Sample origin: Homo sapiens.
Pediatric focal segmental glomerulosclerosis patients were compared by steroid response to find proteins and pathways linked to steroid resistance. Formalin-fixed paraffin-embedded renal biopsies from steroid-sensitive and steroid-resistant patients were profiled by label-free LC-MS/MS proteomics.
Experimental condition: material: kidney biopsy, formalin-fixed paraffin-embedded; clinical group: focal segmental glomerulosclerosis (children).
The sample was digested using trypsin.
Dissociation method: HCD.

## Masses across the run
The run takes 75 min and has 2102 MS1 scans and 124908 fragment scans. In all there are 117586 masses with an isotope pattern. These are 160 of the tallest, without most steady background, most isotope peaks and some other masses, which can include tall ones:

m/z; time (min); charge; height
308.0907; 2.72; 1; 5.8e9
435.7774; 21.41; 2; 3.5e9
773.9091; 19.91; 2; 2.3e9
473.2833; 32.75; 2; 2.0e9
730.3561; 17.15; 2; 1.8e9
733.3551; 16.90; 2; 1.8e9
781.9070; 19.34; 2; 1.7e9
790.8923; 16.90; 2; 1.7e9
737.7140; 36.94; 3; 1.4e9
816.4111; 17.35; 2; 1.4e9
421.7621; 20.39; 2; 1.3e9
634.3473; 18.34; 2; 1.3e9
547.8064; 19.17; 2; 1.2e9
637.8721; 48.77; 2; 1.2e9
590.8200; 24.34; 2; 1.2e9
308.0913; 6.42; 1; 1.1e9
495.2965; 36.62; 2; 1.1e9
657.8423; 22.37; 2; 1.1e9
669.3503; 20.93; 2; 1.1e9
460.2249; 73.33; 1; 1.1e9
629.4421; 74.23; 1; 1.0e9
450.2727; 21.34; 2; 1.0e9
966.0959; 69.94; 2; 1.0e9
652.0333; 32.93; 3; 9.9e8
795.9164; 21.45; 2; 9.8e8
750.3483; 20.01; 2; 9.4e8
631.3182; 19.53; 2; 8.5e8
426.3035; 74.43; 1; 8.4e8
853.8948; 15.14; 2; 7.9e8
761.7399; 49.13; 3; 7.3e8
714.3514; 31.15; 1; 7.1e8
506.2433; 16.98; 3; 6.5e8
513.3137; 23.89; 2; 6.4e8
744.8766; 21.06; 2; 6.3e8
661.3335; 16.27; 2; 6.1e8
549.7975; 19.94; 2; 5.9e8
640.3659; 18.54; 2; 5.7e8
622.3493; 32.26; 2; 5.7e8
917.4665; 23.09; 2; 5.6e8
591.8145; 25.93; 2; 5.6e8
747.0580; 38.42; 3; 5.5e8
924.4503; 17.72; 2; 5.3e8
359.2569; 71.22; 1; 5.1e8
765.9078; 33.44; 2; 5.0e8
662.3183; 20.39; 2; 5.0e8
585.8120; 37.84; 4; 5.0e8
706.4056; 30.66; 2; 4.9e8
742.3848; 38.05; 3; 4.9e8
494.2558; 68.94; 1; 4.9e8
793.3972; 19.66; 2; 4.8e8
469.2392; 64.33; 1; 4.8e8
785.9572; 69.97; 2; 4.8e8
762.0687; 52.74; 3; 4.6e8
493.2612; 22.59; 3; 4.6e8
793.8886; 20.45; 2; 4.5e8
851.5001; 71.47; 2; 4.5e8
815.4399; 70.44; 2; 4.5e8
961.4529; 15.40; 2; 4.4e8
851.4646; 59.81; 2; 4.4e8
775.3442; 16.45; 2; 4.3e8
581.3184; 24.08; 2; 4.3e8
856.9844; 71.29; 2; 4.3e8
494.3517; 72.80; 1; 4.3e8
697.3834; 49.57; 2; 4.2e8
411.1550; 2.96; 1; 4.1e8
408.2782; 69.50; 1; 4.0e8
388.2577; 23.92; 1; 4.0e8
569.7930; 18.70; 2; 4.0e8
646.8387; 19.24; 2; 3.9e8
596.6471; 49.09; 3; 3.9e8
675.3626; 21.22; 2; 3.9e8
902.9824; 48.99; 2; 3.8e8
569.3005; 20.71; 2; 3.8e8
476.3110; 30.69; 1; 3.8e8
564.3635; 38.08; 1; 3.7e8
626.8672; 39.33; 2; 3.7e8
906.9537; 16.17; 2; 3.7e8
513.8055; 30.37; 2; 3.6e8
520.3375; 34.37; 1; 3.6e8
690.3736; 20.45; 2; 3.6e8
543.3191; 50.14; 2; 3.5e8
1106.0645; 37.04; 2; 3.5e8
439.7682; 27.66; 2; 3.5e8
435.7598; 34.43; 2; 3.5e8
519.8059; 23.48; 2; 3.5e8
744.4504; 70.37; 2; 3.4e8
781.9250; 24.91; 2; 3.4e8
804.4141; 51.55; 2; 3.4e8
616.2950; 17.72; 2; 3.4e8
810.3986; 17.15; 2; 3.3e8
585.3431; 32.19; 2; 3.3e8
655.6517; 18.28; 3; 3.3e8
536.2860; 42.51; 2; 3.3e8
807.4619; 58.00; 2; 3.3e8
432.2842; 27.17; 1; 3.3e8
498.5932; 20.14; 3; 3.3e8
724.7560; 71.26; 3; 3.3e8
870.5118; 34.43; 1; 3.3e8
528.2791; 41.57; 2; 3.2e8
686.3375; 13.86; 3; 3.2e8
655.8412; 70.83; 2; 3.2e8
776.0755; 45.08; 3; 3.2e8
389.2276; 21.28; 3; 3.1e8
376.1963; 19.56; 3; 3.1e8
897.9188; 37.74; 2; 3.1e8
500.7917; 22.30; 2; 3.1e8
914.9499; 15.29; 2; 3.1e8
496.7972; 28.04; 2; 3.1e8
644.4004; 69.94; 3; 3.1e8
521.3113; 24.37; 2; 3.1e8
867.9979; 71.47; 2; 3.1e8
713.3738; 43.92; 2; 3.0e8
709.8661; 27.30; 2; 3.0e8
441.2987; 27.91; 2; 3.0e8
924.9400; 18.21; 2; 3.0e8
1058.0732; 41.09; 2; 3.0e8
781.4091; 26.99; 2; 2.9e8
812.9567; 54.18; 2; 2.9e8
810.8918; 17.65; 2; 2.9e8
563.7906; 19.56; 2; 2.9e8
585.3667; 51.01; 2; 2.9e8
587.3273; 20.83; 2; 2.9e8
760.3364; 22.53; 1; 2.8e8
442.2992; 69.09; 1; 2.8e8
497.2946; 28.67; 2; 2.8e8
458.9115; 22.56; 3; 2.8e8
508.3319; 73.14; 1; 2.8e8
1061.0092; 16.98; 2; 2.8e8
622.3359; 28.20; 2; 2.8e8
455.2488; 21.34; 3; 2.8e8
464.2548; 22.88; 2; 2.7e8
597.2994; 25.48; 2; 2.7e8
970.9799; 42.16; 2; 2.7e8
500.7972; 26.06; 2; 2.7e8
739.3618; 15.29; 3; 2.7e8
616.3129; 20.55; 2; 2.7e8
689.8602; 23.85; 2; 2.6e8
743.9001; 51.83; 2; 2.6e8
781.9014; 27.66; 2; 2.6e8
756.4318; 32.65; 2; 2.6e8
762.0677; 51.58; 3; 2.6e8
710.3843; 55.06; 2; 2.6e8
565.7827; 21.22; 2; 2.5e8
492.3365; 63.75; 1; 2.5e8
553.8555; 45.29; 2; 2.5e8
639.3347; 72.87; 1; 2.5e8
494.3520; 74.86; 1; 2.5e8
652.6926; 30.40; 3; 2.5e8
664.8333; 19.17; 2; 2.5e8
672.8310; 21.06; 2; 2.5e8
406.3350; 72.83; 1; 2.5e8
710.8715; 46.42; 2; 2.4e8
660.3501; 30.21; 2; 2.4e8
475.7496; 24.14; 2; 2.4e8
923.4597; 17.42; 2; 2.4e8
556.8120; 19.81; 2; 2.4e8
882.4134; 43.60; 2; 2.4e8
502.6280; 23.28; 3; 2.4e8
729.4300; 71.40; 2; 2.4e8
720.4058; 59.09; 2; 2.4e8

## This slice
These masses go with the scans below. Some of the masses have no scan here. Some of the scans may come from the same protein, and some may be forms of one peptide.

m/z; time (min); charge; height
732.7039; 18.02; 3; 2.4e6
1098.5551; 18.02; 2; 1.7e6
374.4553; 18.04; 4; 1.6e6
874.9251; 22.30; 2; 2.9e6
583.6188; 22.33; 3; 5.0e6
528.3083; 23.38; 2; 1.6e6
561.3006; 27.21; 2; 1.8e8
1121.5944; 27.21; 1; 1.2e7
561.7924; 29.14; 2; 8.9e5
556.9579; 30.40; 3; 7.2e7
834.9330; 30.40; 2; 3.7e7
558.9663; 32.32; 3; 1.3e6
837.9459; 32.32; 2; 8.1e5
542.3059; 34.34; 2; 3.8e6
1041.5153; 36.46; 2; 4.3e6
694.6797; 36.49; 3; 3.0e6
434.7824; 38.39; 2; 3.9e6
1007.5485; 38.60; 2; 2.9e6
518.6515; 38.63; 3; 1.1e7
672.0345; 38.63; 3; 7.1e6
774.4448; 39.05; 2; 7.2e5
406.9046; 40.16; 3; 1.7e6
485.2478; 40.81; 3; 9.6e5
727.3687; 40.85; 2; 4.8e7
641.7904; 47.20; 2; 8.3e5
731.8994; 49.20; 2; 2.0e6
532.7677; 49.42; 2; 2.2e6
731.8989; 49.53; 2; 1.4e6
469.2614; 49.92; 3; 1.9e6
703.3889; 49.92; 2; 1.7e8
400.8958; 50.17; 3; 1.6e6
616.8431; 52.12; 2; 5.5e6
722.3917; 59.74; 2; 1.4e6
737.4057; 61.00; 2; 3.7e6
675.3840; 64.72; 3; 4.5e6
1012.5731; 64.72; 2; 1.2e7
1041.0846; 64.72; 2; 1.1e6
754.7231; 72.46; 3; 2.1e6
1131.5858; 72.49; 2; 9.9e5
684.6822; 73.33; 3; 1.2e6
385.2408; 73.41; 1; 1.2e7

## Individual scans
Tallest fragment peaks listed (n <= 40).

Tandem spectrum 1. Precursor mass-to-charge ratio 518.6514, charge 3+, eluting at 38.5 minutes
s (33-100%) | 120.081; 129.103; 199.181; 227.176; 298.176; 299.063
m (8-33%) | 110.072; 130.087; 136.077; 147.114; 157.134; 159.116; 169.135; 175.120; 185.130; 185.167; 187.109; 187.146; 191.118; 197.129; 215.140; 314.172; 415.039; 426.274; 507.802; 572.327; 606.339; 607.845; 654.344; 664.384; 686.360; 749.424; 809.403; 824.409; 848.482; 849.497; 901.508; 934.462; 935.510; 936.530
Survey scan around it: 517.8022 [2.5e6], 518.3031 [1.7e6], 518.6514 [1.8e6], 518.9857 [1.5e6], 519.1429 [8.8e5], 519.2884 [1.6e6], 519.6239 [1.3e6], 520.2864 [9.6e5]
Labelled peaks:
- y1-H2O, 129.103
- a2, 199.181
- b2, 227.176
- y12 2+, 664.384
- y11 2+, 607.845
- y2-NH3, 187.109
- y1, 147.114
- internal LAE, 314.172
- y10 2+, 572.327
- y8, 901.508
- y9 2+, 507.802
- y1-NH3, 130.087
Proposed sequence: ILLAELEQLK(me)GQGK [25%]; ILLAELE(me)QLKGQGK [10%]
Same sequence; the site is what is uncertain.

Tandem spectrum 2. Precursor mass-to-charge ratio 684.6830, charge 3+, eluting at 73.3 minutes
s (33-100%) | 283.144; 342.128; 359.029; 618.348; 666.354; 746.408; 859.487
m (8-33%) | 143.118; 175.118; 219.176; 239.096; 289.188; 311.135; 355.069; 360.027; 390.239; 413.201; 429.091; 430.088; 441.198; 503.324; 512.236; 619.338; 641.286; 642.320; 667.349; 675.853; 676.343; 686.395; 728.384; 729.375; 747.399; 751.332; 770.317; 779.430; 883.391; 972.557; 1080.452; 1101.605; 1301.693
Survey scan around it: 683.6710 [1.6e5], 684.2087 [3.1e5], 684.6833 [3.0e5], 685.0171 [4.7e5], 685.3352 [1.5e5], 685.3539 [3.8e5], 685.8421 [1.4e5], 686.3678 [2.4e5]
Labelled peaks: -
Proposed sequence: no confident match

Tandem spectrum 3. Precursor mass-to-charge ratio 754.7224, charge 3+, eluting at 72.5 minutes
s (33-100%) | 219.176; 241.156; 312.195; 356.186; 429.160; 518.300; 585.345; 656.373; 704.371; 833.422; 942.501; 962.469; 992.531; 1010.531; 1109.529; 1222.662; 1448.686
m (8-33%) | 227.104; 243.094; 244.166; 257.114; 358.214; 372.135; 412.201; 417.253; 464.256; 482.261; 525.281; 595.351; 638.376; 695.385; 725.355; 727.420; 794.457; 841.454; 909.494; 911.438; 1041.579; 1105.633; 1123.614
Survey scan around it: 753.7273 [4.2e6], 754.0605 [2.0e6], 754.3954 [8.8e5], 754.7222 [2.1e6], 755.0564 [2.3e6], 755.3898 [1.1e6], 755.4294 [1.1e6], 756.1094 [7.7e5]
Labelled peaks:
- b2, 241.156
- b3, 312.195
- y9, 1109.529
- y8, 962.469
- y6, 704.371
- y7, 833.422
- y12, 1448.686
- y5, 518.300
- y4, 417.253
- b5-H2O, 482.261
- b6-H2O, 595.351
Proposed sequence: (fo)-IVASTLSNPELFEEWTGNVK [40%]

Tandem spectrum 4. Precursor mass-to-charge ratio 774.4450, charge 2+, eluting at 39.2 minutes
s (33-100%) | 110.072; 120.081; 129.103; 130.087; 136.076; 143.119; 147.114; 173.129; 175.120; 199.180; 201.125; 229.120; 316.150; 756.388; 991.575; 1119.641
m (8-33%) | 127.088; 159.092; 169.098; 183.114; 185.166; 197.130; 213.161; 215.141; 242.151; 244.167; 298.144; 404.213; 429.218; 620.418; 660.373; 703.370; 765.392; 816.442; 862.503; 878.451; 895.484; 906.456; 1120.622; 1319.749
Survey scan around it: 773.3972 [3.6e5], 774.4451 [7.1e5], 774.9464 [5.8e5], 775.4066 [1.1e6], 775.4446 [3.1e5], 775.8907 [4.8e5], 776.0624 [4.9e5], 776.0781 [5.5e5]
Labelled peaks:
- Imm-F, 120.081
- y1-H2O, 129.103
- a2, 201.125
- y1, 147.114
- b2, 229.120
- y8, 991.575
- b3, 316.150
- y9, 1119.641
- y1-NH3, 130.087
- y11, 1319.749
- b3-H2O, 298.144
- y11 2+, 660.373
- y5, 620.418
Proposed sequence: VESLQEEIAFLK(me)K [80%]

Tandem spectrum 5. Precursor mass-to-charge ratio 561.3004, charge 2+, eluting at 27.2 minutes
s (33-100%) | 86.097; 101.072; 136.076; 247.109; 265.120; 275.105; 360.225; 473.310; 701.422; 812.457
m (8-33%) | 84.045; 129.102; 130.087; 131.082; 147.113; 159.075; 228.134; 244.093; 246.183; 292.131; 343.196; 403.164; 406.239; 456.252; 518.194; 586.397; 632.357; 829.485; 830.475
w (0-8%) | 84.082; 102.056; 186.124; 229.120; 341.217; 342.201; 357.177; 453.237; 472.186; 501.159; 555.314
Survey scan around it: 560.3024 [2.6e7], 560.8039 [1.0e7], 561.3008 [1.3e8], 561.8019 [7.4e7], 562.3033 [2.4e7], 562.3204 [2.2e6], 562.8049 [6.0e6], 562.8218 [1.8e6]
Labelled peaks:
- a2, 265.120
- y6, 701.422
- Imm-Q, 101.072
- Imm-Y, 136.076
- y4, 473.310
- y3, 360.225
- y7-NH3, 812.457
- b2-H2O, 275.105
- Imm-L/I, 86.097
- y1, 147.113
- b3-H2O, 403.164
- y7, 829.485
- Imm-E-H2O, 84.045
- y5, 586.397
- b4-H2O, 518.194
- y2, 246.183
- y7-H2O 2+, 406.239
- y1-H2O, 129.102
- y3-NH3, 343.196
- internal LN, 228.134
- internal QD, 244.093
- internal YQ, 292.131
- y1-NH3, 130.087
- internal DL, 229.120
- a1, 102.056
- internal DLL, 342.201
- Imm-K-NH3, 84.082
- internal LLN, 341.217
- internal QDL, 357.177
Proposed sequence: EYQDLLNVK [99%]

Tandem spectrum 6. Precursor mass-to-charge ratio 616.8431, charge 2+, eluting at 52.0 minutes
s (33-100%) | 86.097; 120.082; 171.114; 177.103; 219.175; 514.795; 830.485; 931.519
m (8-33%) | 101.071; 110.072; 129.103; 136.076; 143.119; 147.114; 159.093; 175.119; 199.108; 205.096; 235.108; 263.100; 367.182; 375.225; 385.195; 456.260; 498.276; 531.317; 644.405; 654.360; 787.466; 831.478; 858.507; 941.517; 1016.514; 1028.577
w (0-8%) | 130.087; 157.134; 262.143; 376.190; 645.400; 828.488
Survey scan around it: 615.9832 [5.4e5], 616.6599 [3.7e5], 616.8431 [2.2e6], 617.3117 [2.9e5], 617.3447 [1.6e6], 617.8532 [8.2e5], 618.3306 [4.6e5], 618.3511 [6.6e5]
Labelled peaks:
- Imm-L/I, 86.097
- a2, 177.103
- y8 2+, 514.795
- y6, 830.485
- Imm-F, 120.082
- y7, 931.519
- internal PT-CO, 171.114
- internal PT, 199.108
- y8, 1028.577
- y5, 644.405
- y4, 531.317
- y1-H2O, 129.103
- y1, 147.114
- Imm-W, 159.093
- b2, 205.096
- internal PTWLK(fo), 654.360
- y3, 375.225
- internal WLK(fo), 456.260
- b4-H2O, 385.195
- internal PTWL, 498.276
- y1-NH3, 130.087
- y2, 262.143
Proposed sequence: GFPTWLK(fo)LDK [90%]

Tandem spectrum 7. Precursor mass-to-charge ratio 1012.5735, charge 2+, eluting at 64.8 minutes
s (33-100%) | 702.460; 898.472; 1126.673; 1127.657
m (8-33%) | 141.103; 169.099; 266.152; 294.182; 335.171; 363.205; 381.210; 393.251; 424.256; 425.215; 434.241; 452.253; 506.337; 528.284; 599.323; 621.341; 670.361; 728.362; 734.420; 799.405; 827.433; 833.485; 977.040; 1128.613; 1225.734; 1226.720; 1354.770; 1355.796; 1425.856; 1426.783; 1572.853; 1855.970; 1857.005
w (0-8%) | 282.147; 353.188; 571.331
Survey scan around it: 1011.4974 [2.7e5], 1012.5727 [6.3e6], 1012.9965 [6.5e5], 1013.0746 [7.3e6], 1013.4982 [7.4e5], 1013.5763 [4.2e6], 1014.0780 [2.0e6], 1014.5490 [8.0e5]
Labelled peaks:
- y10, 1126.673
- y6, 702.460
- b9, 898.472
- a2, 141.103
- b2, 169.099
- b8, 799.405
- internal PQAQ, 425.215
- b5-H2O, 434.241
- b6, 599.323
- y11, 1225.734
- y18 2+, 977.040
- b5, 452.253
- b7, 670.361
- y12, 1354.770
- y2, 294.182
- internal PPSVF, 528.284
- b3, 266.152
- b4-H2O, 335.171
- internal PQAQPV, 621.341
- y4, 506.337
- y3, 393.251
- a5, 424.256
- internal PPS, 282.147
- b4, 353.188
- a6, 571.331
Proposed sequence: APPSVFAEVPQAQPVLVFK [99%]

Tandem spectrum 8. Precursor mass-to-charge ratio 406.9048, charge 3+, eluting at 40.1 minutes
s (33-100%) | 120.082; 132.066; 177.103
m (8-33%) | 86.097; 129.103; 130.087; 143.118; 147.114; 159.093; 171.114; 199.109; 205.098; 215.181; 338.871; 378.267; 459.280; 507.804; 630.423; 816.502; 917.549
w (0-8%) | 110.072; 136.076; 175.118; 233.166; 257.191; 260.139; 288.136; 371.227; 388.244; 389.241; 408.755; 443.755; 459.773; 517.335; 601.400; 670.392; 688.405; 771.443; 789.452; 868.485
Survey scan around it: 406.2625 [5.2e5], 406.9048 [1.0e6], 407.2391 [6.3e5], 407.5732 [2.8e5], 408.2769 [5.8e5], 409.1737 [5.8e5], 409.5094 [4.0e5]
Relative to scan 6, this peptide measures about 13.98 Da lighter. Recurring here: that scan's b2 and y1. Shifted by that mass, divided by the ion's charge: that scan's y4 to 517.335, y5 to 630.423, y6 to 816.502, y7 to 917.549, y8 2+ to 507.804.
Labelled peaks:
- a2, 177.103
- Imm-F, 120.082
- Imm-L/I, 86.097
- internal PT-CO, 171.114
- y6, 816.502
- y7, 917.549
- y1, 147.114
- y8 2+, 507.804
- y5, 630.423
- internal PT, 199.109
- y8 3+, 338.871
- b2, 205.098
- Imm-W, 159.093
- y1-H2O, 129.103
- y7 2+, 459.280
- y1-NH3, 130.087
- y4, 517.335
- y3, 389.241
- y6 2+, 408.755
- internal TW-CO, 260.139
- internal TW, 288.136
- y3-H2O, 371.227
Proposed sequence: GFPTWLKLD(me)K [80%]

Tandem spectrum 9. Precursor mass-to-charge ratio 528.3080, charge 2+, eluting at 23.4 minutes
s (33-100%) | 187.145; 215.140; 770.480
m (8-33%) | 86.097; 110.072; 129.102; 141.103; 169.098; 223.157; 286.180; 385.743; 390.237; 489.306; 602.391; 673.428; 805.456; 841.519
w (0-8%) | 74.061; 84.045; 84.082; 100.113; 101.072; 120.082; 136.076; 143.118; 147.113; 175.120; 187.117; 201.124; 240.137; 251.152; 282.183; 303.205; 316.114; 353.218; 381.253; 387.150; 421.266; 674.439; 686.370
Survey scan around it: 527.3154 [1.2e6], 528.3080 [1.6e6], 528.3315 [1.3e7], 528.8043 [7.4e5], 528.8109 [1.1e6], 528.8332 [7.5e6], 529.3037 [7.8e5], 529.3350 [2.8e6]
Labelled peaks:
- Imm-L/I, 86.097
- a2, 223.157
- y7, 805.456
- Imm-H, 110.072
- Imm-Y, 136.076
- y1, 175.120
- b2, 251.152
Proposed sequence: HIYLLPSGR [85%]

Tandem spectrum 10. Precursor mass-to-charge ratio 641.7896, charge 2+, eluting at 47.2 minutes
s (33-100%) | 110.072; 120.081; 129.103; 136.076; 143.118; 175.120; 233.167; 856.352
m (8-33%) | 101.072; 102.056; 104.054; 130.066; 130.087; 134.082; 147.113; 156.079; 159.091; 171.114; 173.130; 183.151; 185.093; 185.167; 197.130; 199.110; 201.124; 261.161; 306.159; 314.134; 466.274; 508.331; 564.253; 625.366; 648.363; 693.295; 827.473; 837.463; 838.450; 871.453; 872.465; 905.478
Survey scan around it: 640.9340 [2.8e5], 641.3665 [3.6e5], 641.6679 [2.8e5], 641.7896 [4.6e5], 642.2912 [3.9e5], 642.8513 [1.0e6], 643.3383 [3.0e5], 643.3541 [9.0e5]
Labelled peaks:
- y6, 856.352
- Imm-Y, 136.076
- y1, 175.120
- y5, 693.295
- b3, 314.134
- Imm-E, 102.056
- b2, 199.110
- a2, 171.114
- y4, 564.253
- y2, 306.159
- Imm-M, 104.054
Proposed sequence: (fo)-LGDLYEEEMR [80%]

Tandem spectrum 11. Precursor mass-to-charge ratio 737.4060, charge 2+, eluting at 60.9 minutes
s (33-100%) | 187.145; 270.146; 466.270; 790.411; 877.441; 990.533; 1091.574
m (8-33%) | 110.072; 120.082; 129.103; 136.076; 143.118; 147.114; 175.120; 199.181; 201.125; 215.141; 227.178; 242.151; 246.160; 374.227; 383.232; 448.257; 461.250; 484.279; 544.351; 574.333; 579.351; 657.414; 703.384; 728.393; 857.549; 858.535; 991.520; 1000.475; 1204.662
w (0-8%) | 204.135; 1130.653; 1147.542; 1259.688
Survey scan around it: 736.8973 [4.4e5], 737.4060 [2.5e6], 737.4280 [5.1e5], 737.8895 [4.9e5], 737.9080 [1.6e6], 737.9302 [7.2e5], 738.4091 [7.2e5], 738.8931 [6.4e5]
Labelled peaks:
- y8, 877.441
- b2, 270.146
- y10, 1091.574
- b4-H2O, 466.270
- y9, 990.533
- internal LT-CO, 187.145
- y7, 790.411
- b3, 383.232
- internal LT, 215.141
- y4, 461.250
- a2, 242.151
- b4, 484.279
- y1, 175.120
- b5-H2O, 579.351
- y5, 574.333
- internal LL, 227.178
- internal LL-CO, 199.181
- y6, 703.384
- y11, 1204.662
- y2, 246.160
- internal LS, 201.125
- precursor-H2O 2+, 728.393
Proposed sequence: (fo)-QLLTLSSELSQAR [90%]

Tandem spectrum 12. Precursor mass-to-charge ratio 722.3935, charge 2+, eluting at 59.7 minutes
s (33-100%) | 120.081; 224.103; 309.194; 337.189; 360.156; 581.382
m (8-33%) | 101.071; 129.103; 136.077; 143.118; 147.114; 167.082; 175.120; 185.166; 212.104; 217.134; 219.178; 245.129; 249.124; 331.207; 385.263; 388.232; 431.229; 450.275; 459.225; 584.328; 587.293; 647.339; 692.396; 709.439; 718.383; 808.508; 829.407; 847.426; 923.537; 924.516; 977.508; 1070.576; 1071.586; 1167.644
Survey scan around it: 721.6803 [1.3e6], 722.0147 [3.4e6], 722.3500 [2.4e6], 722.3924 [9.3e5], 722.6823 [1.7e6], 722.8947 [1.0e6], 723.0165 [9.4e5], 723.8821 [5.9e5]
Labelled peaks:
- y5, 581.382
- internal PFD, 360.156
- Imm-F, 120.081
- y6, 709.439
- y8, 923.537
- a2, 249.124
- y1, 175.120
- y10, 1167.644
- y7, 808.508
- y3, 385.263
- y10 2+, 584.328
- internal PFDV, 459.225
- Imm-Q, 101.071
Proposed sequence: EFPFDVQPVPLR [99%]

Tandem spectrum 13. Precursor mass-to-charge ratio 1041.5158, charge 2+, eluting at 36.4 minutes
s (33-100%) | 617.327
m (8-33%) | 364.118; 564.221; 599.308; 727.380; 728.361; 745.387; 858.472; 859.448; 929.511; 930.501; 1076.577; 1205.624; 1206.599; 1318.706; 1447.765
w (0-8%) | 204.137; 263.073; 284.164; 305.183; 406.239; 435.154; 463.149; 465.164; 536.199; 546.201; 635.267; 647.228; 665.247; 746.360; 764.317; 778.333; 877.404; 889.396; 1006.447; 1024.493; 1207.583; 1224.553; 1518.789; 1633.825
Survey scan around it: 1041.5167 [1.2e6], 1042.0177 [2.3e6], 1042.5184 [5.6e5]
Labelled peaks:
- y6, 617.327
- y7-NH3, 728.361
- y10, 1076.577
- y11, 1205.624
- y9, 929.511
- y12, 1318.706
- y7, 745.387
- y8, 858.472
- y7-H2O, 727.380
- y13, 1447.765
- internal TM(ox)D, 364.118
- y3, 305.183
- y15, 1633.825
- b7, 764.317
- b9, 1006.447
- b3-H2O, 284.164
- y2, 204.137
- y14, 1518.789
- b8, 877.404
- internal TTM(ox)D, 465.164
- internal M(ox)DAE, 463.149
- internal TM(ox)DA, 435.154
- internal M(ox)D, 263.073
- b6, 635.267
- b11, 1224.553
Proposed sequence: VTTM(ox)DAELEFAIQPNTTGK [99%]

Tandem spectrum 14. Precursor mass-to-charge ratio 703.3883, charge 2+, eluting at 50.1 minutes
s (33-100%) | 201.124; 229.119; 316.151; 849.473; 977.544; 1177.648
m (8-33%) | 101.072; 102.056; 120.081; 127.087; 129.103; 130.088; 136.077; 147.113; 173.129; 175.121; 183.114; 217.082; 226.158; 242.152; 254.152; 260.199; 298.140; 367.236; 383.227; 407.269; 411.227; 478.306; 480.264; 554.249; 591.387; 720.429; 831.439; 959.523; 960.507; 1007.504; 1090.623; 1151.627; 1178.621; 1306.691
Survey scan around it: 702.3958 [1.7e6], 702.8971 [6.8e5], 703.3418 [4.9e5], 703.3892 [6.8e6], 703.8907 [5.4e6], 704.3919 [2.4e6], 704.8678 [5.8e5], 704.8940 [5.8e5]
Labelled peaks:
- a2, 201.124
- b2, 229.119
- y10, 1177.648
- y7, 849.473
- y8, 977.544
- b3, 316.151
- b3-H2O, 298.140
- y8-NH3, 960.507
- y4, 478.306
- y1, 147.113
- y3, 407.269
- Imm-F, 120.081
- y6, 720.429
- y1-H2O, 129.103
- y2, 260.199
- Imm-Q, 101.072
- y9, 1090.623
- y5, 591.387
- Imm-E, 102.056
- internal LQ, 242.152
- b4-H2O, 411.227
- y8-H2O 2+, 480.264
- y1-NH3, 130.088
- y8-H2O, 959.523
- internal ES, 217.082
- y11, 1306.691
Proposed sequence: VESLQEEIAFLK [99%]

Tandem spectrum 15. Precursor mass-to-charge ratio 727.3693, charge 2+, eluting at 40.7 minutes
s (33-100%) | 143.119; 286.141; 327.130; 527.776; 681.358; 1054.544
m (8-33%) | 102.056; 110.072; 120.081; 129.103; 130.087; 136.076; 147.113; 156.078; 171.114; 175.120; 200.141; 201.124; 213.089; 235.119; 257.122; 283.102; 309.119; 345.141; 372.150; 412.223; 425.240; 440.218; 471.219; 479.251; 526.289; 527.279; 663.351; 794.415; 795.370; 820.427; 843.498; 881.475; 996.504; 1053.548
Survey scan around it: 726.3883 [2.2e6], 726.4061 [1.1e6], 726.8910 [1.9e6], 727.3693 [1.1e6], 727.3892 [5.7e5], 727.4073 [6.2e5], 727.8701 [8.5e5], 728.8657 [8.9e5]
Labelled peaks:
- y6, 681.358
- b3-H2O, 327.130
- y3, 372.150
- y2, 257.122
- y9, 996.504
- Imm-H, 110.072
- internal PLVD, 425.240
- y1, 156.078
- b3, 345.141
- y4, 471.219
- internal PLVDT, 526.289
- b2-H2O, 213.089
- y8, 881.475
- a1, 102.056
- b4-H2O, 440.218
- y6-H2O, 663.351
Proposed sequence: ETNLDSLPLVDTH [99%]

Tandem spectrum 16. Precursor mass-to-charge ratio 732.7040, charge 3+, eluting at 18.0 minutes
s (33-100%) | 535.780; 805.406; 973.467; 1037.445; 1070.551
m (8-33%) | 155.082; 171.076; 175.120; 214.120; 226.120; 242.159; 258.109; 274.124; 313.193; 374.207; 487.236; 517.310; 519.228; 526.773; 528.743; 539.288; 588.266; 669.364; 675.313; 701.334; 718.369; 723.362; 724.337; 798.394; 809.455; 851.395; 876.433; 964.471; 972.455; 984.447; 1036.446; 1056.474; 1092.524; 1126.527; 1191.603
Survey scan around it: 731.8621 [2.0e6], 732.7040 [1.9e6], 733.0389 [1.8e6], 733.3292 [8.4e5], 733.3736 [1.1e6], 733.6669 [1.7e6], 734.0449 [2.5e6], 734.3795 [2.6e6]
Labelled peaks:
- y12 2+, 535.780
- y12, 1070.551
- y9, 805.406
- y8, 718.369
- y10, 876.433
- b2-H2O, 155.082
- b6, 588.266
- b3-H2O, 226.120
- b11, 1126.527
- y12-H2O 2+, 526.773
- b8, 798.394
- y8-NH3, 701.334
Proposed sequence: ATASEQPLAQEPPASGGSPATTK [90%]

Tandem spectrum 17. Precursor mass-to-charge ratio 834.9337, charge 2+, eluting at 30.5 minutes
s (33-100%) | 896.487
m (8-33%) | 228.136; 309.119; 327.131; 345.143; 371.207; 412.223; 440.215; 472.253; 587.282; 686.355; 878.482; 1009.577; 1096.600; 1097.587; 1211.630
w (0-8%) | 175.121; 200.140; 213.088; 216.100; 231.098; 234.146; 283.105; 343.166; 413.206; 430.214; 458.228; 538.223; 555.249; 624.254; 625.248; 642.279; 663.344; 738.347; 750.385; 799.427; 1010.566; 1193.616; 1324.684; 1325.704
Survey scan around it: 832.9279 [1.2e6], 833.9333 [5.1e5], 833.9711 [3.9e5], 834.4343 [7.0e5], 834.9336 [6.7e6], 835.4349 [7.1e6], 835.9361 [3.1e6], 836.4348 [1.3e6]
Against scan 15, this peptide measures about 215.13 Da heavier. Shared peaks include that scan's b3. Shifted by that mass: scan 15's y1 to 371.207 (y3 here), y2 to 472.253 (y4 here), y3 to 587.282 (y5 here), y4 to 686.355 (y6 here), y6 to 896.487 (y8 here).
Labelled peaks:
- y8, 896.487
- b3-H2O, 327.131
- y11, 1211.630
- y10, 1096.600
- b3, 345.143
- y5, 587.282
- y4, 472.253
- b4-H2O, 440.215
- y8-H2O, 878.482
- y9, 1009.577
- y6, 686.355
- y3, 371.207
- internal NL, 228.136
- b6-H2O, 642.279
- b2-H2O, 213.088
- internal NL-CO, 200.140
- b2, 231.098
- internal DSLP, 413.206
- b5-H2O, 555.249
- b4, 458.228
- y7, 799.427
- internal NLD, 343.166
- internal TN, 216.100
- y11-H2O, 1193.616
- y2, 234.146
Proposed sequence: ETNLDSLPLVDTHSK [99%]

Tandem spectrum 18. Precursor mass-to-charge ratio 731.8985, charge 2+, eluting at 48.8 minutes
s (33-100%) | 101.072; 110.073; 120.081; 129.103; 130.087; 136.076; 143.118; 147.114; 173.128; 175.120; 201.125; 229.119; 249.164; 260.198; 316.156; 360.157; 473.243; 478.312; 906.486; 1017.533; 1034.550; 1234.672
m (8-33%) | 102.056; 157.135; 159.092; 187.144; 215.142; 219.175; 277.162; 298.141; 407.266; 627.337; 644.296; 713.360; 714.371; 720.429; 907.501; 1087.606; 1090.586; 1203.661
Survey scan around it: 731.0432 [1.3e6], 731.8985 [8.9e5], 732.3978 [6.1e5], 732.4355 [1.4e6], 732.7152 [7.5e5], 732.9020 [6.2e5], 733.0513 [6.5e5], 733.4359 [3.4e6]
Against scan 14, the neutral mass is about 57.02 Da heavier. Shared peaks include scan 14's b2, b3, y1, y2, y3, y4 and y6. Shifted by that mass: that scan's y7 to 906.486, y8 to 1034.550, y10 to 1234.672.
Labelled peaks:
- Imm-F, 120.081
- a2, 201.125
- y1, 147.114
- b2, 229.119
- y1-H2O, 129.103
- y2, 260.198
- y7, 906.486
- y10, 1234.672
- y8, 1034.550
- b3, 316.156
- y1-NH3, 130.087
- Imm-Q, 101.072
- y4, 478.312
- y8-NH3, 1017.533
- Imm-E, 102.056
- b3-H2O, 298.141
- y3, 407.266
- y6, 720.429
Proposed sequence: VESLQE(cam)EIAFLK [70%]

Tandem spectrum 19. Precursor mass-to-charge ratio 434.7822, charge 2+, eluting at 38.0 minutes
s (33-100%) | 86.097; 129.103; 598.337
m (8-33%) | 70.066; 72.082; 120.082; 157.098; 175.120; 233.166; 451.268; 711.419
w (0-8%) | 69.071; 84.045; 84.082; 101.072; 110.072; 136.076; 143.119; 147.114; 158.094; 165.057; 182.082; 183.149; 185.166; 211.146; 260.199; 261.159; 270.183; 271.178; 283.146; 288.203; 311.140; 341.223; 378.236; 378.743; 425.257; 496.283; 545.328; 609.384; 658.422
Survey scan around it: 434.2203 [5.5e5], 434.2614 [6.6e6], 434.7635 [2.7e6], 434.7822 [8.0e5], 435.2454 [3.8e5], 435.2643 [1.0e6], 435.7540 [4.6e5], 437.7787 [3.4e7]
Labelled peaks:
- Imm-L/I, 86.097
- y1-H2O, 129.103
- Imm-P, 70.066
- y7 2+, 378.236
- y2, 260.199
- y5, 545.328
- a2, 183.149
- y1, 147.114
- internal PLGLD, 496.283
- y6, 658.422
- b2, 211.146
- Imm-K-NH3, 84.082
Proposed sequence: IPLGLDLK [30%]; K(fo)LEPILK [30%]

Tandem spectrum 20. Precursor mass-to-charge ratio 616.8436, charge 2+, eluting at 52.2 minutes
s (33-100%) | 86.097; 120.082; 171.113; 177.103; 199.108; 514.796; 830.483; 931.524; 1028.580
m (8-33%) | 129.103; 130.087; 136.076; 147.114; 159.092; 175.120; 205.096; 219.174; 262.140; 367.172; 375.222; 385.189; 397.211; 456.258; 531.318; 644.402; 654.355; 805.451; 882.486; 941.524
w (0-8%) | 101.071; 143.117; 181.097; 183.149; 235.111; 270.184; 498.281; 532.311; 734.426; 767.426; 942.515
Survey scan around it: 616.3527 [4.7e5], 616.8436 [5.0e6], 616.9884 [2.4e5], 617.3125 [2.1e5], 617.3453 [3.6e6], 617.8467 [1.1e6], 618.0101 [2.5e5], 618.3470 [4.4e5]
Same precursor as scan 6 and at about the same time. Recurring here: that scan's y2, y3, y4, y5, y6, y7, y8 and y8 2+.
Labelled peaks:
- a2, 177.103
- y6, 830.483
- y8 2+, 514.796
- Imm-L/I, 86.097
- Imm-F, 120.082
- y7, 931.524
- y8, 1028.580
- internal PT-CO, 171.113
- internal PT, 199.108
- y4, 531.318
- y5, 644.402
- y1, 147.114
- Imm-W, 159.092
- b4-H2O, 385.189
- b2, 205.096
- y3, 375.222
- y1-H2O, 129.103
- y2, 262.140
- y1-NH3, 130.087
- internal PT-H2O, 181.097
- internal LK(fo), 270.184
Proposed sequence: GFPTWLK(fo)LDK [90%]

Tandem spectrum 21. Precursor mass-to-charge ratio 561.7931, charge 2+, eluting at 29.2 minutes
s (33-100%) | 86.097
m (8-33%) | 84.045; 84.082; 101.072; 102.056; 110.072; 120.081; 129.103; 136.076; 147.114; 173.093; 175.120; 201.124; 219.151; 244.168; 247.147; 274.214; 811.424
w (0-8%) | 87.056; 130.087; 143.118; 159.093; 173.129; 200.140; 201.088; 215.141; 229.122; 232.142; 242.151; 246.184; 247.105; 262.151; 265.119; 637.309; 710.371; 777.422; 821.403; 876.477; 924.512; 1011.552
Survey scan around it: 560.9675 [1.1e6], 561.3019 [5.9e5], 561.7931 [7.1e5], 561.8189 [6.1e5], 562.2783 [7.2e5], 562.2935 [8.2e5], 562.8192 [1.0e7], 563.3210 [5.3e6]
Labelled peaks: -
Proposed sequence: none found

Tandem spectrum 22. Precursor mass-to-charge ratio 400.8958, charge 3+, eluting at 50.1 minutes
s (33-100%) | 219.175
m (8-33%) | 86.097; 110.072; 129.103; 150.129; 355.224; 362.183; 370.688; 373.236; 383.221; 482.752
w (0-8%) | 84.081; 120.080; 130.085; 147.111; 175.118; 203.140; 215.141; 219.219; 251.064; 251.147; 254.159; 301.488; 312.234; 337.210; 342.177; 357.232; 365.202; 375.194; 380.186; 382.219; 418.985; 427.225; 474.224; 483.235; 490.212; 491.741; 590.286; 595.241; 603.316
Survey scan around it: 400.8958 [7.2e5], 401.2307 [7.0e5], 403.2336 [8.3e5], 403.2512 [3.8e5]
Labelled peaks: -
Proposed sequence: no peptide assigned

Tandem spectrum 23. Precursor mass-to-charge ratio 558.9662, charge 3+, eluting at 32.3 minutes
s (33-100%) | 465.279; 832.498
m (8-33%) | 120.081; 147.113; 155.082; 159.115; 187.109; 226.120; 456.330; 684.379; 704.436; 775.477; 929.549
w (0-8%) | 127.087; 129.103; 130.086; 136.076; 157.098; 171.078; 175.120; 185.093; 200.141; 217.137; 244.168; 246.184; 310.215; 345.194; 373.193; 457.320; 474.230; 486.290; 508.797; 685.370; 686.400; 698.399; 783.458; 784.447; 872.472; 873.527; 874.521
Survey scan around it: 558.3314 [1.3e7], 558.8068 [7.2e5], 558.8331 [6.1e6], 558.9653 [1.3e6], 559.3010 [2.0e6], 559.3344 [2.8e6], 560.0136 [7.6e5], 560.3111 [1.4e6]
Labelled peaks:
- y1, 147.113
- y6, 684.379
- y1-H2O, 129.103
- y1-NH3, 130.086
- a2, 200.141
- Imm-Y, 136.076
Proposed sequence: NLD(me)YVATSIHEAVTK [25%]

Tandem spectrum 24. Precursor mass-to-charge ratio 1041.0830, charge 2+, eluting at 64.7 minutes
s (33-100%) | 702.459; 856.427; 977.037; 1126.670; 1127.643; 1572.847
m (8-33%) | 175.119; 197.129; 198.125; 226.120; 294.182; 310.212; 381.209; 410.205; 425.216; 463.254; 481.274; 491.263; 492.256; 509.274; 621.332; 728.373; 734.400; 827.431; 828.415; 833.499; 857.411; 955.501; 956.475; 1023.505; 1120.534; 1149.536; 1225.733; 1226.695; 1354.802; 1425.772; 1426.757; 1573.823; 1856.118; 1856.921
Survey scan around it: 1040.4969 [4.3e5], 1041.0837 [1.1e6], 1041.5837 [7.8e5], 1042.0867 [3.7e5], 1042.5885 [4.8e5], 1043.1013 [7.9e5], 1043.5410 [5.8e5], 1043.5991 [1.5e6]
Labelled peaks:
- y10, 1126.670
- y18 2+, 977.037
- y6, 702.459
- b8, 856.427
- b5-H2O, 491.263
- b2, 226.120
- a2, 198.125
- b9, 955.501
- b5, 509.274
- internal PQAQ, 425.216
- y11, 1225.733
- internal VP, 197.129
- internal PVL, 310.212
- b4, 410.205
- y2, 294.182
Proposed sequence: (cam)-APPSVFAEVPQAQPVLVFK [40%]

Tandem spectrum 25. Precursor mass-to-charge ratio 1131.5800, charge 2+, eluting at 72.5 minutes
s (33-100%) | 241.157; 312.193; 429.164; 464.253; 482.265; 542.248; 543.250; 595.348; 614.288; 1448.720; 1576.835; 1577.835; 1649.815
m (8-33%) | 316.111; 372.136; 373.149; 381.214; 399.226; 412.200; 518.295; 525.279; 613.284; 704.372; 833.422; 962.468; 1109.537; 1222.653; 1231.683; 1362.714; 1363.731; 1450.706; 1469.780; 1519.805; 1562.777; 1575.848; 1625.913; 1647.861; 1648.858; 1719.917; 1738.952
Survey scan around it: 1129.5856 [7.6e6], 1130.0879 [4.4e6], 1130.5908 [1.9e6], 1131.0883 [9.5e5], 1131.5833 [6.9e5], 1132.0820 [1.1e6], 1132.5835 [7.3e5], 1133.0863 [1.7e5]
Labelled peaks:
- y12, 1448.720
- b3, 312.193
- b5-H2O, 482.265
- b2, 241.157
- y14, 1649.815
- b6-H2O, 595.348
- b4-H2O, 381.214
- y6, 704.372
- y13, 1562.777
- y9, 1109.537
- y7, 833.422
- y8, 962.468
- b4, 399.226
- y5, 518.295
Proposed sequence: (fo)-IVASTLSNPELFEEWTGNVK [85%]

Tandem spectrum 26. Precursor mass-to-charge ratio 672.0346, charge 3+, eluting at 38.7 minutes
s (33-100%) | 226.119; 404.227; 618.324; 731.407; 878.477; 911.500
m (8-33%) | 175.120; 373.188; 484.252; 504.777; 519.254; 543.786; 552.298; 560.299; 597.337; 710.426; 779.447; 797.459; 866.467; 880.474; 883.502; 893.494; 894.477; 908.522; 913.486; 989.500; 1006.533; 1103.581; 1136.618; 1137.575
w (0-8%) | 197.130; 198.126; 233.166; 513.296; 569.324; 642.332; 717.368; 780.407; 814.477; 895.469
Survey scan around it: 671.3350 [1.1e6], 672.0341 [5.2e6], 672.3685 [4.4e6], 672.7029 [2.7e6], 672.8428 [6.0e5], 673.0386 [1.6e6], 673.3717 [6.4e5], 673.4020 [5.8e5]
Labelled peaks:
- b8, 911.500
- y8, 878.477
- y6, 618.324
- y7, 731.407
- y4, 404.227
- internal PQ, 226.119
- y5, 519.254
- b6, 710.426
- b5, 597.337
- b7, 797.459
- a8, 883.502
- y10 2+, 552.298
- b9 2+, 504.777
- y1, 175.120
- b10, 1136.618
- b10-NH3 2+, 560.299
- y9, 1006.533
- y10, 1103.581
- b8-NH3, 894.477
- b7-H2O, 779.447
- internal PQF, 373.188
- b4, 484.252
- y10-NH3 2+, 543.786
- y9-NH3, 989.500
- b8-H2O, 893.494
- internal PQ-CO, 198.126
Proposed sequence: RPTELLSNPQFIVDGATR [99%]

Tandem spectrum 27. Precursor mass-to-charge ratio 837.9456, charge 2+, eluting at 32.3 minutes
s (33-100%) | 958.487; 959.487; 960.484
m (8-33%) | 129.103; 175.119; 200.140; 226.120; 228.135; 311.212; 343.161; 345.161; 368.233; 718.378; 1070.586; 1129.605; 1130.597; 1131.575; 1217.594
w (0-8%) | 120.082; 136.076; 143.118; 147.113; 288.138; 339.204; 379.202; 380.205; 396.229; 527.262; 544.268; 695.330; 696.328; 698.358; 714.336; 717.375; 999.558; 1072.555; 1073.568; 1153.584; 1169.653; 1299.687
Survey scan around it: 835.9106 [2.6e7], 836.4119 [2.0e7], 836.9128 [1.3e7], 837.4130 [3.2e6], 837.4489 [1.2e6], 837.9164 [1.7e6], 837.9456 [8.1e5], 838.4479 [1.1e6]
Labelled peaks:
- b9-NH3, 960.484
- b9-H2O, 959.487
- y10, 1070.586
- b2, 228.135
- b3, 343.161
- a2, 200.140
- y1-H2O, 129.103
- Imm-Y, 136.076
- y9, 999.558
- y11, 1169.653
- y1, 147.113
Proposed sequence: NLDYVATSIHE(me)AVTK [35%]

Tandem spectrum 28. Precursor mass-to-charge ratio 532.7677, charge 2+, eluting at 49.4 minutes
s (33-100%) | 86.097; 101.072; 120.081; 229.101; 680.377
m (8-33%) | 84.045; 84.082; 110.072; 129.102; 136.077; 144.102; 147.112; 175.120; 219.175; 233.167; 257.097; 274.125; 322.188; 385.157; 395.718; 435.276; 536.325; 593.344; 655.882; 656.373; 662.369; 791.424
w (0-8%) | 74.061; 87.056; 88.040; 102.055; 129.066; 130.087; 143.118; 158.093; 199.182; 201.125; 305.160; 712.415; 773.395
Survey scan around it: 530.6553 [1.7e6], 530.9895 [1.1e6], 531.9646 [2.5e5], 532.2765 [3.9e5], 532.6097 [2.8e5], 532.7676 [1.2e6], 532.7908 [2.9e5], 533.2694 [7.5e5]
Labelled peaks:
- Imm-L/I, 86.097
- a2, 229.101
- y6, 680.377
- Imm-Q, 101.072
- Imm-F, 120.081
- y1, 175.120
- y5, 593.344
- b2, 257.097
- Imm-Q-NH3, 84.045
- y2, 322.188
- y3, 435.276
- b3, 385.157
- y4, 536.325
- y6-H2O, 662.369
- y7-H2O 2+, 395.718
- y2-NH3, 305.160
- y1-NH3, 158.093
- Imm-T, 74.061
Proposed sequence: C(pyrocam)LQSGTLFR [75%]

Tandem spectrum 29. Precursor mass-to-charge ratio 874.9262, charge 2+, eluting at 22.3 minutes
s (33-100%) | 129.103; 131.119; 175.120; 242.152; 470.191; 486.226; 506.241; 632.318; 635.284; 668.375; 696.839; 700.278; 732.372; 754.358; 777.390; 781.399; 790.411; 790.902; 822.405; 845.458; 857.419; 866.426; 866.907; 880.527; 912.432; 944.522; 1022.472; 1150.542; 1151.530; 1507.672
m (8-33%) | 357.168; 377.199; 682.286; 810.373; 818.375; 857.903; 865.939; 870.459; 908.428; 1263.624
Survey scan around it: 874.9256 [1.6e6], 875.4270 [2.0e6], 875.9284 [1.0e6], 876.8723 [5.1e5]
Labelled peaks:
- y1, 175.120
- y9, 1150.542
- y11 2+, 696.839
- precursor-NH3 2+, 866.426
- y8, 1022.472
- b4, 486.226
- y12 2+, 754.358
- b2, 242.152
- y12, 1507.672
- y6, 777.390
- y10 2+, 632.318
- y5, 635.284
- y4, 506.241
- y13 2+, 818.375
- y7, 908.428
- y3, 377.199
- y10, 1263.624
Proposed sequence: LQDEIQNMK(me)EEMAR [90%]

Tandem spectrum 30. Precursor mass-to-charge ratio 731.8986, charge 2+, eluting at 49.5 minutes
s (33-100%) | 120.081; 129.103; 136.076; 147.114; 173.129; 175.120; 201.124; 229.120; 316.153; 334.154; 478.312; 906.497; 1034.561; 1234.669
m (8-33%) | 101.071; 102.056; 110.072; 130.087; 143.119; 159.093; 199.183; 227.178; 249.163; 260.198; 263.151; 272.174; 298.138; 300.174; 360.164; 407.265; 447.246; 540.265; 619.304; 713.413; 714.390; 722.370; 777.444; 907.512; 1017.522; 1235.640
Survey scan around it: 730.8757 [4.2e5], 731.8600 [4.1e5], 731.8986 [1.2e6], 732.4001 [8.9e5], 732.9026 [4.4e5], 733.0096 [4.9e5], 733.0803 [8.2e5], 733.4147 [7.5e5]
Relative to scan 14, the neutral mass is about 57.02 Da heavier. Recurring here: scan 14's b2, b3, y1, y2 and y3. Shifted by that mass: that scan's y6 to 777.444, y7 to 906.497, y8 to 1034.561, y10 to 1234.669.
Labelled peaks:
- a2, 201.124
- Imm-F, 120.081
- b2, 229.120
- y1-H2O, 129.103
- y1, 147.114
- b3, 316.153
- y7, 906.497
- y10, 1234.669
- y8, 1034.561
- y8-NH3, 1017.522
- Imm-Q, 101.071
- b3-H2O, 298.138
- Imm-E, 102.056
- y1-NH3, 130.087
- y3, 407.265
- y2, 260.198
- y6, 777.444
- b5-NH3, 540.265
Proposed sequence: VESLQEE(cam)IAFLK [65%]; VESLQE(cam)EIAFLK [10%]
Same sequence; the site is what is uncertain.

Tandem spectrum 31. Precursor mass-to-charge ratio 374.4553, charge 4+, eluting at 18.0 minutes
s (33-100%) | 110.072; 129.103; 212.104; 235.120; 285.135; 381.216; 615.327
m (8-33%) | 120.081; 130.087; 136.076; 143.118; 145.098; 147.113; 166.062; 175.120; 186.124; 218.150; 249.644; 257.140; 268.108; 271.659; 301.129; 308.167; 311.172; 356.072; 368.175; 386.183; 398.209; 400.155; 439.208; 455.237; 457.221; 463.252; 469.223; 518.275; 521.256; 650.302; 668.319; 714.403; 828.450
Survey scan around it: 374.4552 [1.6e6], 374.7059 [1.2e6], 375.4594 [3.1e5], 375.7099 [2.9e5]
Labelled peaks:
- y5, 615.327
- Imm-H, 110.072
- internal PN, 212.104
- internal PH, 235.120
- internal FH, 285.135
- y1-H2O, 129.103
- y3, 381.216
- Imm-F, 120.081
- y5 2+, 308.167
- y1, 147.113
- y4, 518.275
- y8 2+, 463.252
- Imm-Y, 136.076
- internal FHTA, 457.221
- y1-NH3, 130.087
- internal PHYA, 469.223
- internal FHT, 386.183
- internal HY, 301.129
- internal FH-CO, 257.140
- internal PNV, 311.172
- y7, 828.450
- y2, 218.150
- y6, 714.403
- internal FHT-H2O, 368.175
Proposed sequence: LFHTAPNVPHYAK [99%]

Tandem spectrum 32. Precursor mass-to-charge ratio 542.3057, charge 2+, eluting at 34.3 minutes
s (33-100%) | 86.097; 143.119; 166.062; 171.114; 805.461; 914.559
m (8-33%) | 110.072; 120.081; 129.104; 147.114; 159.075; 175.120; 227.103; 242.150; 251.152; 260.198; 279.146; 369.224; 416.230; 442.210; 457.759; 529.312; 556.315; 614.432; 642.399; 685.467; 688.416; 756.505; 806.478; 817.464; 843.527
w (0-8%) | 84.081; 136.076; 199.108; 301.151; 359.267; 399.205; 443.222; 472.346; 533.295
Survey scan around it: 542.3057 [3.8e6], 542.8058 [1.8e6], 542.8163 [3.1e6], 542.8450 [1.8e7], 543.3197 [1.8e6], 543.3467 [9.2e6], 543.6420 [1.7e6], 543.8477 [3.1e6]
Against scan 9, this peptide measures about 28.00 Da heavier. The peaks in common include that scan's y1 and y7. Moved by the same mass: scan 9's b2 to 279.146.
Labelled peaks:
- Imm-L/I, 86.097
- b1, 166.062
- y7, 805.461
- b2, 279.146
- y4, 416.230
- Imm-H, 110.072
- y6, 642.399
- y1, 175.120
- y5, 529.312
- b3, 442.210
- a2, 251.152
- precursor-H2O 2+, 533.295
- Imm-Y, 136.076
- y4-NH3, 399.205
Proposed sequence: (fo)-HIYLLPSGR [90%]

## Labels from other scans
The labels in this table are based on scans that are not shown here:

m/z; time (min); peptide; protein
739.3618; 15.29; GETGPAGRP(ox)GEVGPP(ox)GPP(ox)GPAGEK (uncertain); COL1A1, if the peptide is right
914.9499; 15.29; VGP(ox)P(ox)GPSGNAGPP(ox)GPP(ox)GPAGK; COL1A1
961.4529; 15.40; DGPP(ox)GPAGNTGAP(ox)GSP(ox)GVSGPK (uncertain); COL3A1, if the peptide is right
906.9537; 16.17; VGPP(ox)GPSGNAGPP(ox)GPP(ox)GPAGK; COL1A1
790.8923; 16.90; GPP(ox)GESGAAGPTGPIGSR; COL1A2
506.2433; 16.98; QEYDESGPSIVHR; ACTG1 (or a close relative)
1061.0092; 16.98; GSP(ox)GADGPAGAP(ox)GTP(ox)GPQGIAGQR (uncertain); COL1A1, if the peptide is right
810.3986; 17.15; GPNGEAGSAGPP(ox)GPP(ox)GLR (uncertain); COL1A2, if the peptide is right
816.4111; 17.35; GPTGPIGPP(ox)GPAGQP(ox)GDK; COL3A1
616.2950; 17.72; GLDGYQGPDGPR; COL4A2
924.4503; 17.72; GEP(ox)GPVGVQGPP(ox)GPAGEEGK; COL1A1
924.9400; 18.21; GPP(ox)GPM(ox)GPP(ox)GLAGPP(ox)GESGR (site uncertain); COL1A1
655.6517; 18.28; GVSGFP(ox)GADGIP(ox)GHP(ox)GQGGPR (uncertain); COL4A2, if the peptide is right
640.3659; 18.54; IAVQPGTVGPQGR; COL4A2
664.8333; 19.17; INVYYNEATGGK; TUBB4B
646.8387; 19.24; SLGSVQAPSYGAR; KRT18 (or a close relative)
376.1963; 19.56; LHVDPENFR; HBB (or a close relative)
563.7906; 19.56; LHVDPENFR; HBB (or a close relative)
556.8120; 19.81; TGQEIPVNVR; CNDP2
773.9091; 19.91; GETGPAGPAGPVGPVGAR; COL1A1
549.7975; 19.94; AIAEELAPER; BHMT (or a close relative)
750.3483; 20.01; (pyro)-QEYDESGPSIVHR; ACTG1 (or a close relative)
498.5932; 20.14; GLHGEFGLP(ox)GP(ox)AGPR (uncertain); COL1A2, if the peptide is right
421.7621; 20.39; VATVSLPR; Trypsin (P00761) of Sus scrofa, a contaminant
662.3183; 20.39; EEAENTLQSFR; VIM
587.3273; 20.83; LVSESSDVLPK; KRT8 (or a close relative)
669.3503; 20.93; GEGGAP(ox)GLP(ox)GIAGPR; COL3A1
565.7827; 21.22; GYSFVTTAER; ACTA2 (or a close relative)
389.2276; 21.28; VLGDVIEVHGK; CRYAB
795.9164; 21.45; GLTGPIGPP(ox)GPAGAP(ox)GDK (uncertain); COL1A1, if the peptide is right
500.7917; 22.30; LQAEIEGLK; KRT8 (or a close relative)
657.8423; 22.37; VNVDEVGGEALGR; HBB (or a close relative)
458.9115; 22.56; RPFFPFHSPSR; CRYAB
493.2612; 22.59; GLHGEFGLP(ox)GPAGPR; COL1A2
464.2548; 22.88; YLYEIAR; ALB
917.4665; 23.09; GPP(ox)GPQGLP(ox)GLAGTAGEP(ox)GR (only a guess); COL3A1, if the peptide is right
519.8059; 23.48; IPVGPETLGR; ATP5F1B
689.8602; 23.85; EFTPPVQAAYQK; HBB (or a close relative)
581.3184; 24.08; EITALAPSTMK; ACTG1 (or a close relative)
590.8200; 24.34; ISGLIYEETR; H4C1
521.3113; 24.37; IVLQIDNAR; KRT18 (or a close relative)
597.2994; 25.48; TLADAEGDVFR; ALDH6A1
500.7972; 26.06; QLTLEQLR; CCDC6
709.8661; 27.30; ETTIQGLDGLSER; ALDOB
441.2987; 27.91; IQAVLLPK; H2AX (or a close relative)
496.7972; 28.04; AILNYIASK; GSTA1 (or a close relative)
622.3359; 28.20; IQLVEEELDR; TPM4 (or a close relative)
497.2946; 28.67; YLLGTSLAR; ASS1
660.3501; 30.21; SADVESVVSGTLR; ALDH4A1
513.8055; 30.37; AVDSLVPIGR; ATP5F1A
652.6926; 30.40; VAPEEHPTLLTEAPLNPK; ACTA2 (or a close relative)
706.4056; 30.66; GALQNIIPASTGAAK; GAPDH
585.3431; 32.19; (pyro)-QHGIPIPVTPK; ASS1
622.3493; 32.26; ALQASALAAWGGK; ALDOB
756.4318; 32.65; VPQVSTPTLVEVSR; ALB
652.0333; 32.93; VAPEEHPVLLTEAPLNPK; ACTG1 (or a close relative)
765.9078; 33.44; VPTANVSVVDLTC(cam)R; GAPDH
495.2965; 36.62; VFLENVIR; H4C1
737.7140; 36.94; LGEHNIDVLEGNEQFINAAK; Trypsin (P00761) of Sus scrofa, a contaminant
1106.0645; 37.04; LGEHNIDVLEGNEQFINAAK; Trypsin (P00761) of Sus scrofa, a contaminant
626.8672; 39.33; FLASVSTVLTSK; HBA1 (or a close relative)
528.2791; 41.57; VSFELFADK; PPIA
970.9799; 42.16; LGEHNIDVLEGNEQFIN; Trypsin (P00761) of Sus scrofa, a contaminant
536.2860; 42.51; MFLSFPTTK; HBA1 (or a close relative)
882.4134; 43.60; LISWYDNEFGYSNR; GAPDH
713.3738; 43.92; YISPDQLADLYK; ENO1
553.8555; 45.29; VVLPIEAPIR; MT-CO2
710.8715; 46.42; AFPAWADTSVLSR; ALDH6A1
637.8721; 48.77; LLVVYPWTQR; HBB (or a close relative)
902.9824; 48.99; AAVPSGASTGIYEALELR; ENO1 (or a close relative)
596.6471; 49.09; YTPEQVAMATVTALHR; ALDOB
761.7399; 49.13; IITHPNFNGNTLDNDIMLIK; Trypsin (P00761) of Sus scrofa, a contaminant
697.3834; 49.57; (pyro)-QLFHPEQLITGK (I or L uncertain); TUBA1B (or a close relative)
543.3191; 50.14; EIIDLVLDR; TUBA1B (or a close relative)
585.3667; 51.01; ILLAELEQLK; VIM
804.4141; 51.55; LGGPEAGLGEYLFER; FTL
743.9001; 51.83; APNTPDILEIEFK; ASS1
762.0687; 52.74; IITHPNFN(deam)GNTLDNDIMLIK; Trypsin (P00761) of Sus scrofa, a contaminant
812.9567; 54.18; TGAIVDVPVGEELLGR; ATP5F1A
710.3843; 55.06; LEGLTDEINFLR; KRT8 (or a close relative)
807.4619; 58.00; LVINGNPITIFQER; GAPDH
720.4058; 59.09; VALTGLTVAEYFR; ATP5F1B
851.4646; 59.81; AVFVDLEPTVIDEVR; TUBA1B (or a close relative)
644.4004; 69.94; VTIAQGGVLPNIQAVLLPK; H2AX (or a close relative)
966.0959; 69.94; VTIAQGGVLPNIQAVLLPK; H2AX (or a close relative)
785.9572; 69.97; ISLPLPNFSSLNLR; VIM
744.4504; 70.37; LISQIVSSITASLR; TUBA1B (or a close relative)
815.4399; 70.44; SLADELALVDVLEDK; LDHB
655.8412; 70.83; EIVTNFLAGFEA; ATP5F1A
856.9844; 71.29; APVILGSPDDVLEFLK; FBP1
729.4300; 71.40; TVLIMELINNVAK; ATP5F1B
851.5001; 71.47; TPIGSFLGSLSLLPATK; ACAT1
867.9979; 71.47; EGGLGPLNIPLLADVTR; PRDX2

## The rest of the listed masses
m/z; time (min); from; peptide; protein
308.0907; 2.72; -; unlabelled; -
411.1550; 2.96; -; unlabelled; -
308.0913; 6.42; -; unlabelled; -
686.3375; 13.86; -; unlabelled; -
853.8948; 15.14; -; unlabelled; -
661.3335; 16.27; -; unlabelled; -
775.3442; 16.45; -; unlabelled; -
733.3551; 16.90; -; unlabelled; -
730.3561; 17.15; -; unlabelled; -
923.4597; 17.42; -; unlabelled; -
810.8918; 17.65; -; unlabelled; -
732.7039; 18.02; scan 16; ATASEQPLAQEPPASGGSPATTK; LAD1
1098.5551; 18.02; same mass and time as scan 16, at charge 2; ATASEQPLAQEPPASGGSPATTK; LAD1
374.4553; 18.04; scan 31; LFHTAPNVPHYAK; METAP1
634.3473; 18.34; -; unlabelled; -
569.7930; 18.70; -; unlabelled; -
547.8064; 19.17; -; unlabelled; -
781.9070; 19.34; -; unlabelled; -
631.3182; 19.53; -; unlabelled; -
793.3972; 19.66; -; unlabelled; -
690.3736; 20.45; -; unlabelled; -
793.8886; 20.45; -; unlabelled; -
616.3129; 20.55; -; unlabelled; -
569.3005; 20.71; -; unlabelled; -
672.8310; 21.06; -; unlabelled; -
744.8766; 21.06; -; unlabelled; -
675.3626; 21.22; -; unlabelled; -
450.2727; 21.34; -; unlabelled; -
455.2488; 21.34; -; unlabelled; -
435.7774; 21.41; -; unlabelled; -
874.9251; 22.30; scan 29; LQDEIQNMK(me)EEMAR; VIM
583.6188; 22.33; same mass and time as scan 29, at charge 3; LQDEIQNMK(me)EEMAR; VIM
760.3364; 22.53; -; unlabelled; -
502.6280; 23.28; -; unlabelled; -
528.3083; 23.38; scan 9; HIYLLPSGR; GOT1
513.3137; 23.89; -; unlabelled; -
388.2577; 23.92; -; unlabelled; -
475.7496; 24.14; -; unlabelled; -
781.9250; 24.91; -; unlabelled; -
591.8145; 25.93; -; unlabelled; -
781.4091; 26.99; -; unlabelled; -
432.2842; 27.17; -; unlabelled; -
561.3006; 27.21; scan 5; EYQDLLNVK; VIM (or a close relative)
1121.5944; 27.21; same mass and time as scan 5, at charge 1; EYQDLLNVK; VIM (or a close relative)
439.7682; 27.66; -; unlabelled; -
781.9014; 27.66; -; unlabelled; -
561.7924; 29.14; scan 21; unlabelled; -
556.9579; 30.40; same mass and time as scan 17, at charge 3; ETNLDSLPLVDTHSK; VIM
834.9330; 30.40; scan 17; ETNLDSLPLVDTHSK; VIM
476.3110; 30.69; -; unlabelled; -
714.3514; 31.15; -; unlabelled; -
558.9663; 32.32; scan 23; NLD(me)YVATSIHEAVTK (only a guess); GOT1, if the peptide is right
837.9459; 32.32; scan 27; NLDYVATSIHE(me)AVTK (only a guess); GOT1, if the peptide is right
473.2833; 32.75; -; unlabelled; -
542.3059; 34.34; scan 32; (fo)-HIYLLPSGR; GOT1
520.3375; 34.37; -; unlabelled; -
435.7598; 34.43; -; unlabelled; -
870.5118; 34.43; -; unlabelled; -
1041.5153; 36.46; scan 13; VTTM(ox)DAELEFAIQPNTTGK; EZR (or a close relative)
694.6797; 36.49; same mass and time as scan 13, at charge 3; VTTM(ox)DAELEFAIQPNTTGK; EZR (or a close relative)
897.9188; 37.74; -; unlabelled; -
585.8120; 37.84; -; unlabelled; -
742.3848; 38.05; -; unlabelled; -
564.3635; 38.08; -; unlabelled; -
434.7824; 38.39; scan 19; IPLGLDLK (only a guess); -
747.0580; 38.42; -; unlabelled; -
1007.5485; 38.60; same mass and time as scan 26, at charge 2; RPTELLSNPQFIVDGATR; CAPN1
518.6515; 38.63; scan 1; ILLAELEQLK(me)GQGK (only a guess); VIM, if the peptide is right
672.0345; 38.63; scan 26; RPTELLSNPQFIVDGATR; CAPN1
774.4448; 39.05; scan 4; VESLQEEIAFLK(me)K (uncertain); VIM, if the peptide is right
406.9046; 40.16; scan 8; GFPTWLKLD(me)K (uncertain); EZR, if the peptide is right
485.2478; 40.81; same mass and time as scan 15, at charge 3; ETNLDSLPLVDTH; VIM
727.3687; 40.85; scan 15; ETNLDSLPLVDTH; VIM
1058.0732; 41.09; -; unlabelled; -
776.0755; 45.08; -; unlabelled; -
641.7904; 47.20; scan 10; (fo)-LGDLYEEEMR (uncertain); VIM, if the peptide is right
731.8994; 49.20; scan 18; VESLQE(cam)EIAFLK (uncertain); VIM, if the peptide is right
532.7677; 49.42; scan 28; C(pyrocam)LQSGTLFR (uncertain); CAPN1, if the peptide is right
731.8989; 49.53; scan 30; VESLQEE(cam)IAFLK (uncertain); VIM, if the peptide is right
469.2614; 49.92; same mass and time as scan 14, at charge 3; VESLQEEIAFLK; VIM
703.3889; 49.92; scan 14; VESLQEEIAFLK; VIM
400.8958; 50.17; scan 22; unlabelled; -
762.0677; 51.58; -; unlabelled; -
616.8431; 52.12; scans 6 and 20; GFPTWLK(fo)LDK; EZR
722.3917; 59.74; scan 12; EFPFDVQPVPLR; AIDA
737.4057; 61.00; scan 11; (fo)-QLLTLSSELSQAR; EZR
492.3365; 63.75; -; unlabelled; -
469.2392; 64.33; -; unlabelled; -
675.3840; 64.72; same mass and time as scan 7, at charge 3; APPSVFAEVPQAQPVLVFK; GOT1
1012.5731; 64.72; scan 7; APPSVFAEVPQAQPVLVFK; GOT1
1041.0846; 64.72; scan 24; (cam)-APPSVFAEVPQAQPVLVFK (only a guess); GOT1, if the peptide is right
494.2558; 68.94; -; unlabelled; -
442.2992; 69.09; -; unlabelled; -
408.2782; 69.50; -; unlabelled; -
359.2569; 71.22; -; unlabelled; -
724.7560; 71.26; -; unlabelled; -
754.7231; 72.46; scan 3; (fo)-IVASTLSNPELFEEWTGNVK (only a guess); GOT1, if the peptide is right
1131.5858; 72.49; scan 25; (fo)-IVASTLSNPELFEEWTGNVK; GOT1
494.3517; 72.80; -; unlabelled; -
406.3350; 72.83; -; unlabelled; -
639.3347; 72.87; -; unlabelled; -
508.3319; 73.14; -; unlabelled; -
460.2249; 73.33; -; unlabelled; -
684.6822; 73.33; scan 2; unlabelled; -
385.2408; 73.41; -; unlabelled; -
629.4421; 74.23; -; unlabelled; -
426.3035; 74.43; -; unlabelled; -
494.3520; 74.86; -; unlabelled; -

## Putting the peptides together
- Scans 5, 14, 15, 17 and 29: 5 peptides of Vimentin (VIM, P08670). These scans cover residues 224-235, 365-378, 382-390 and 425-439 of its 466 residues. 1 of the peptides could also come from a close relative. Scans 1, 4, 10, 18 and 30 may belong here too.
- Scans 6, 11, 13 and 20: 3 peptides of Ezrin (EZR, P15311). These scans cover residues 9-27, 54-63 and 530-542 of its 586 residues. 1 of the peptides could also come from a close relative. Scan 8 may belong here too.
- Scans 7, 9, 25 and 32: 3 peptides of Aspartate aminotransferase, cytoplasmic (GOT1, P17174). These scans cover residues 2-20, 306-325 and 379-387 of its 413 residues. Scans 3, 23, 24 and 27 may belong here too.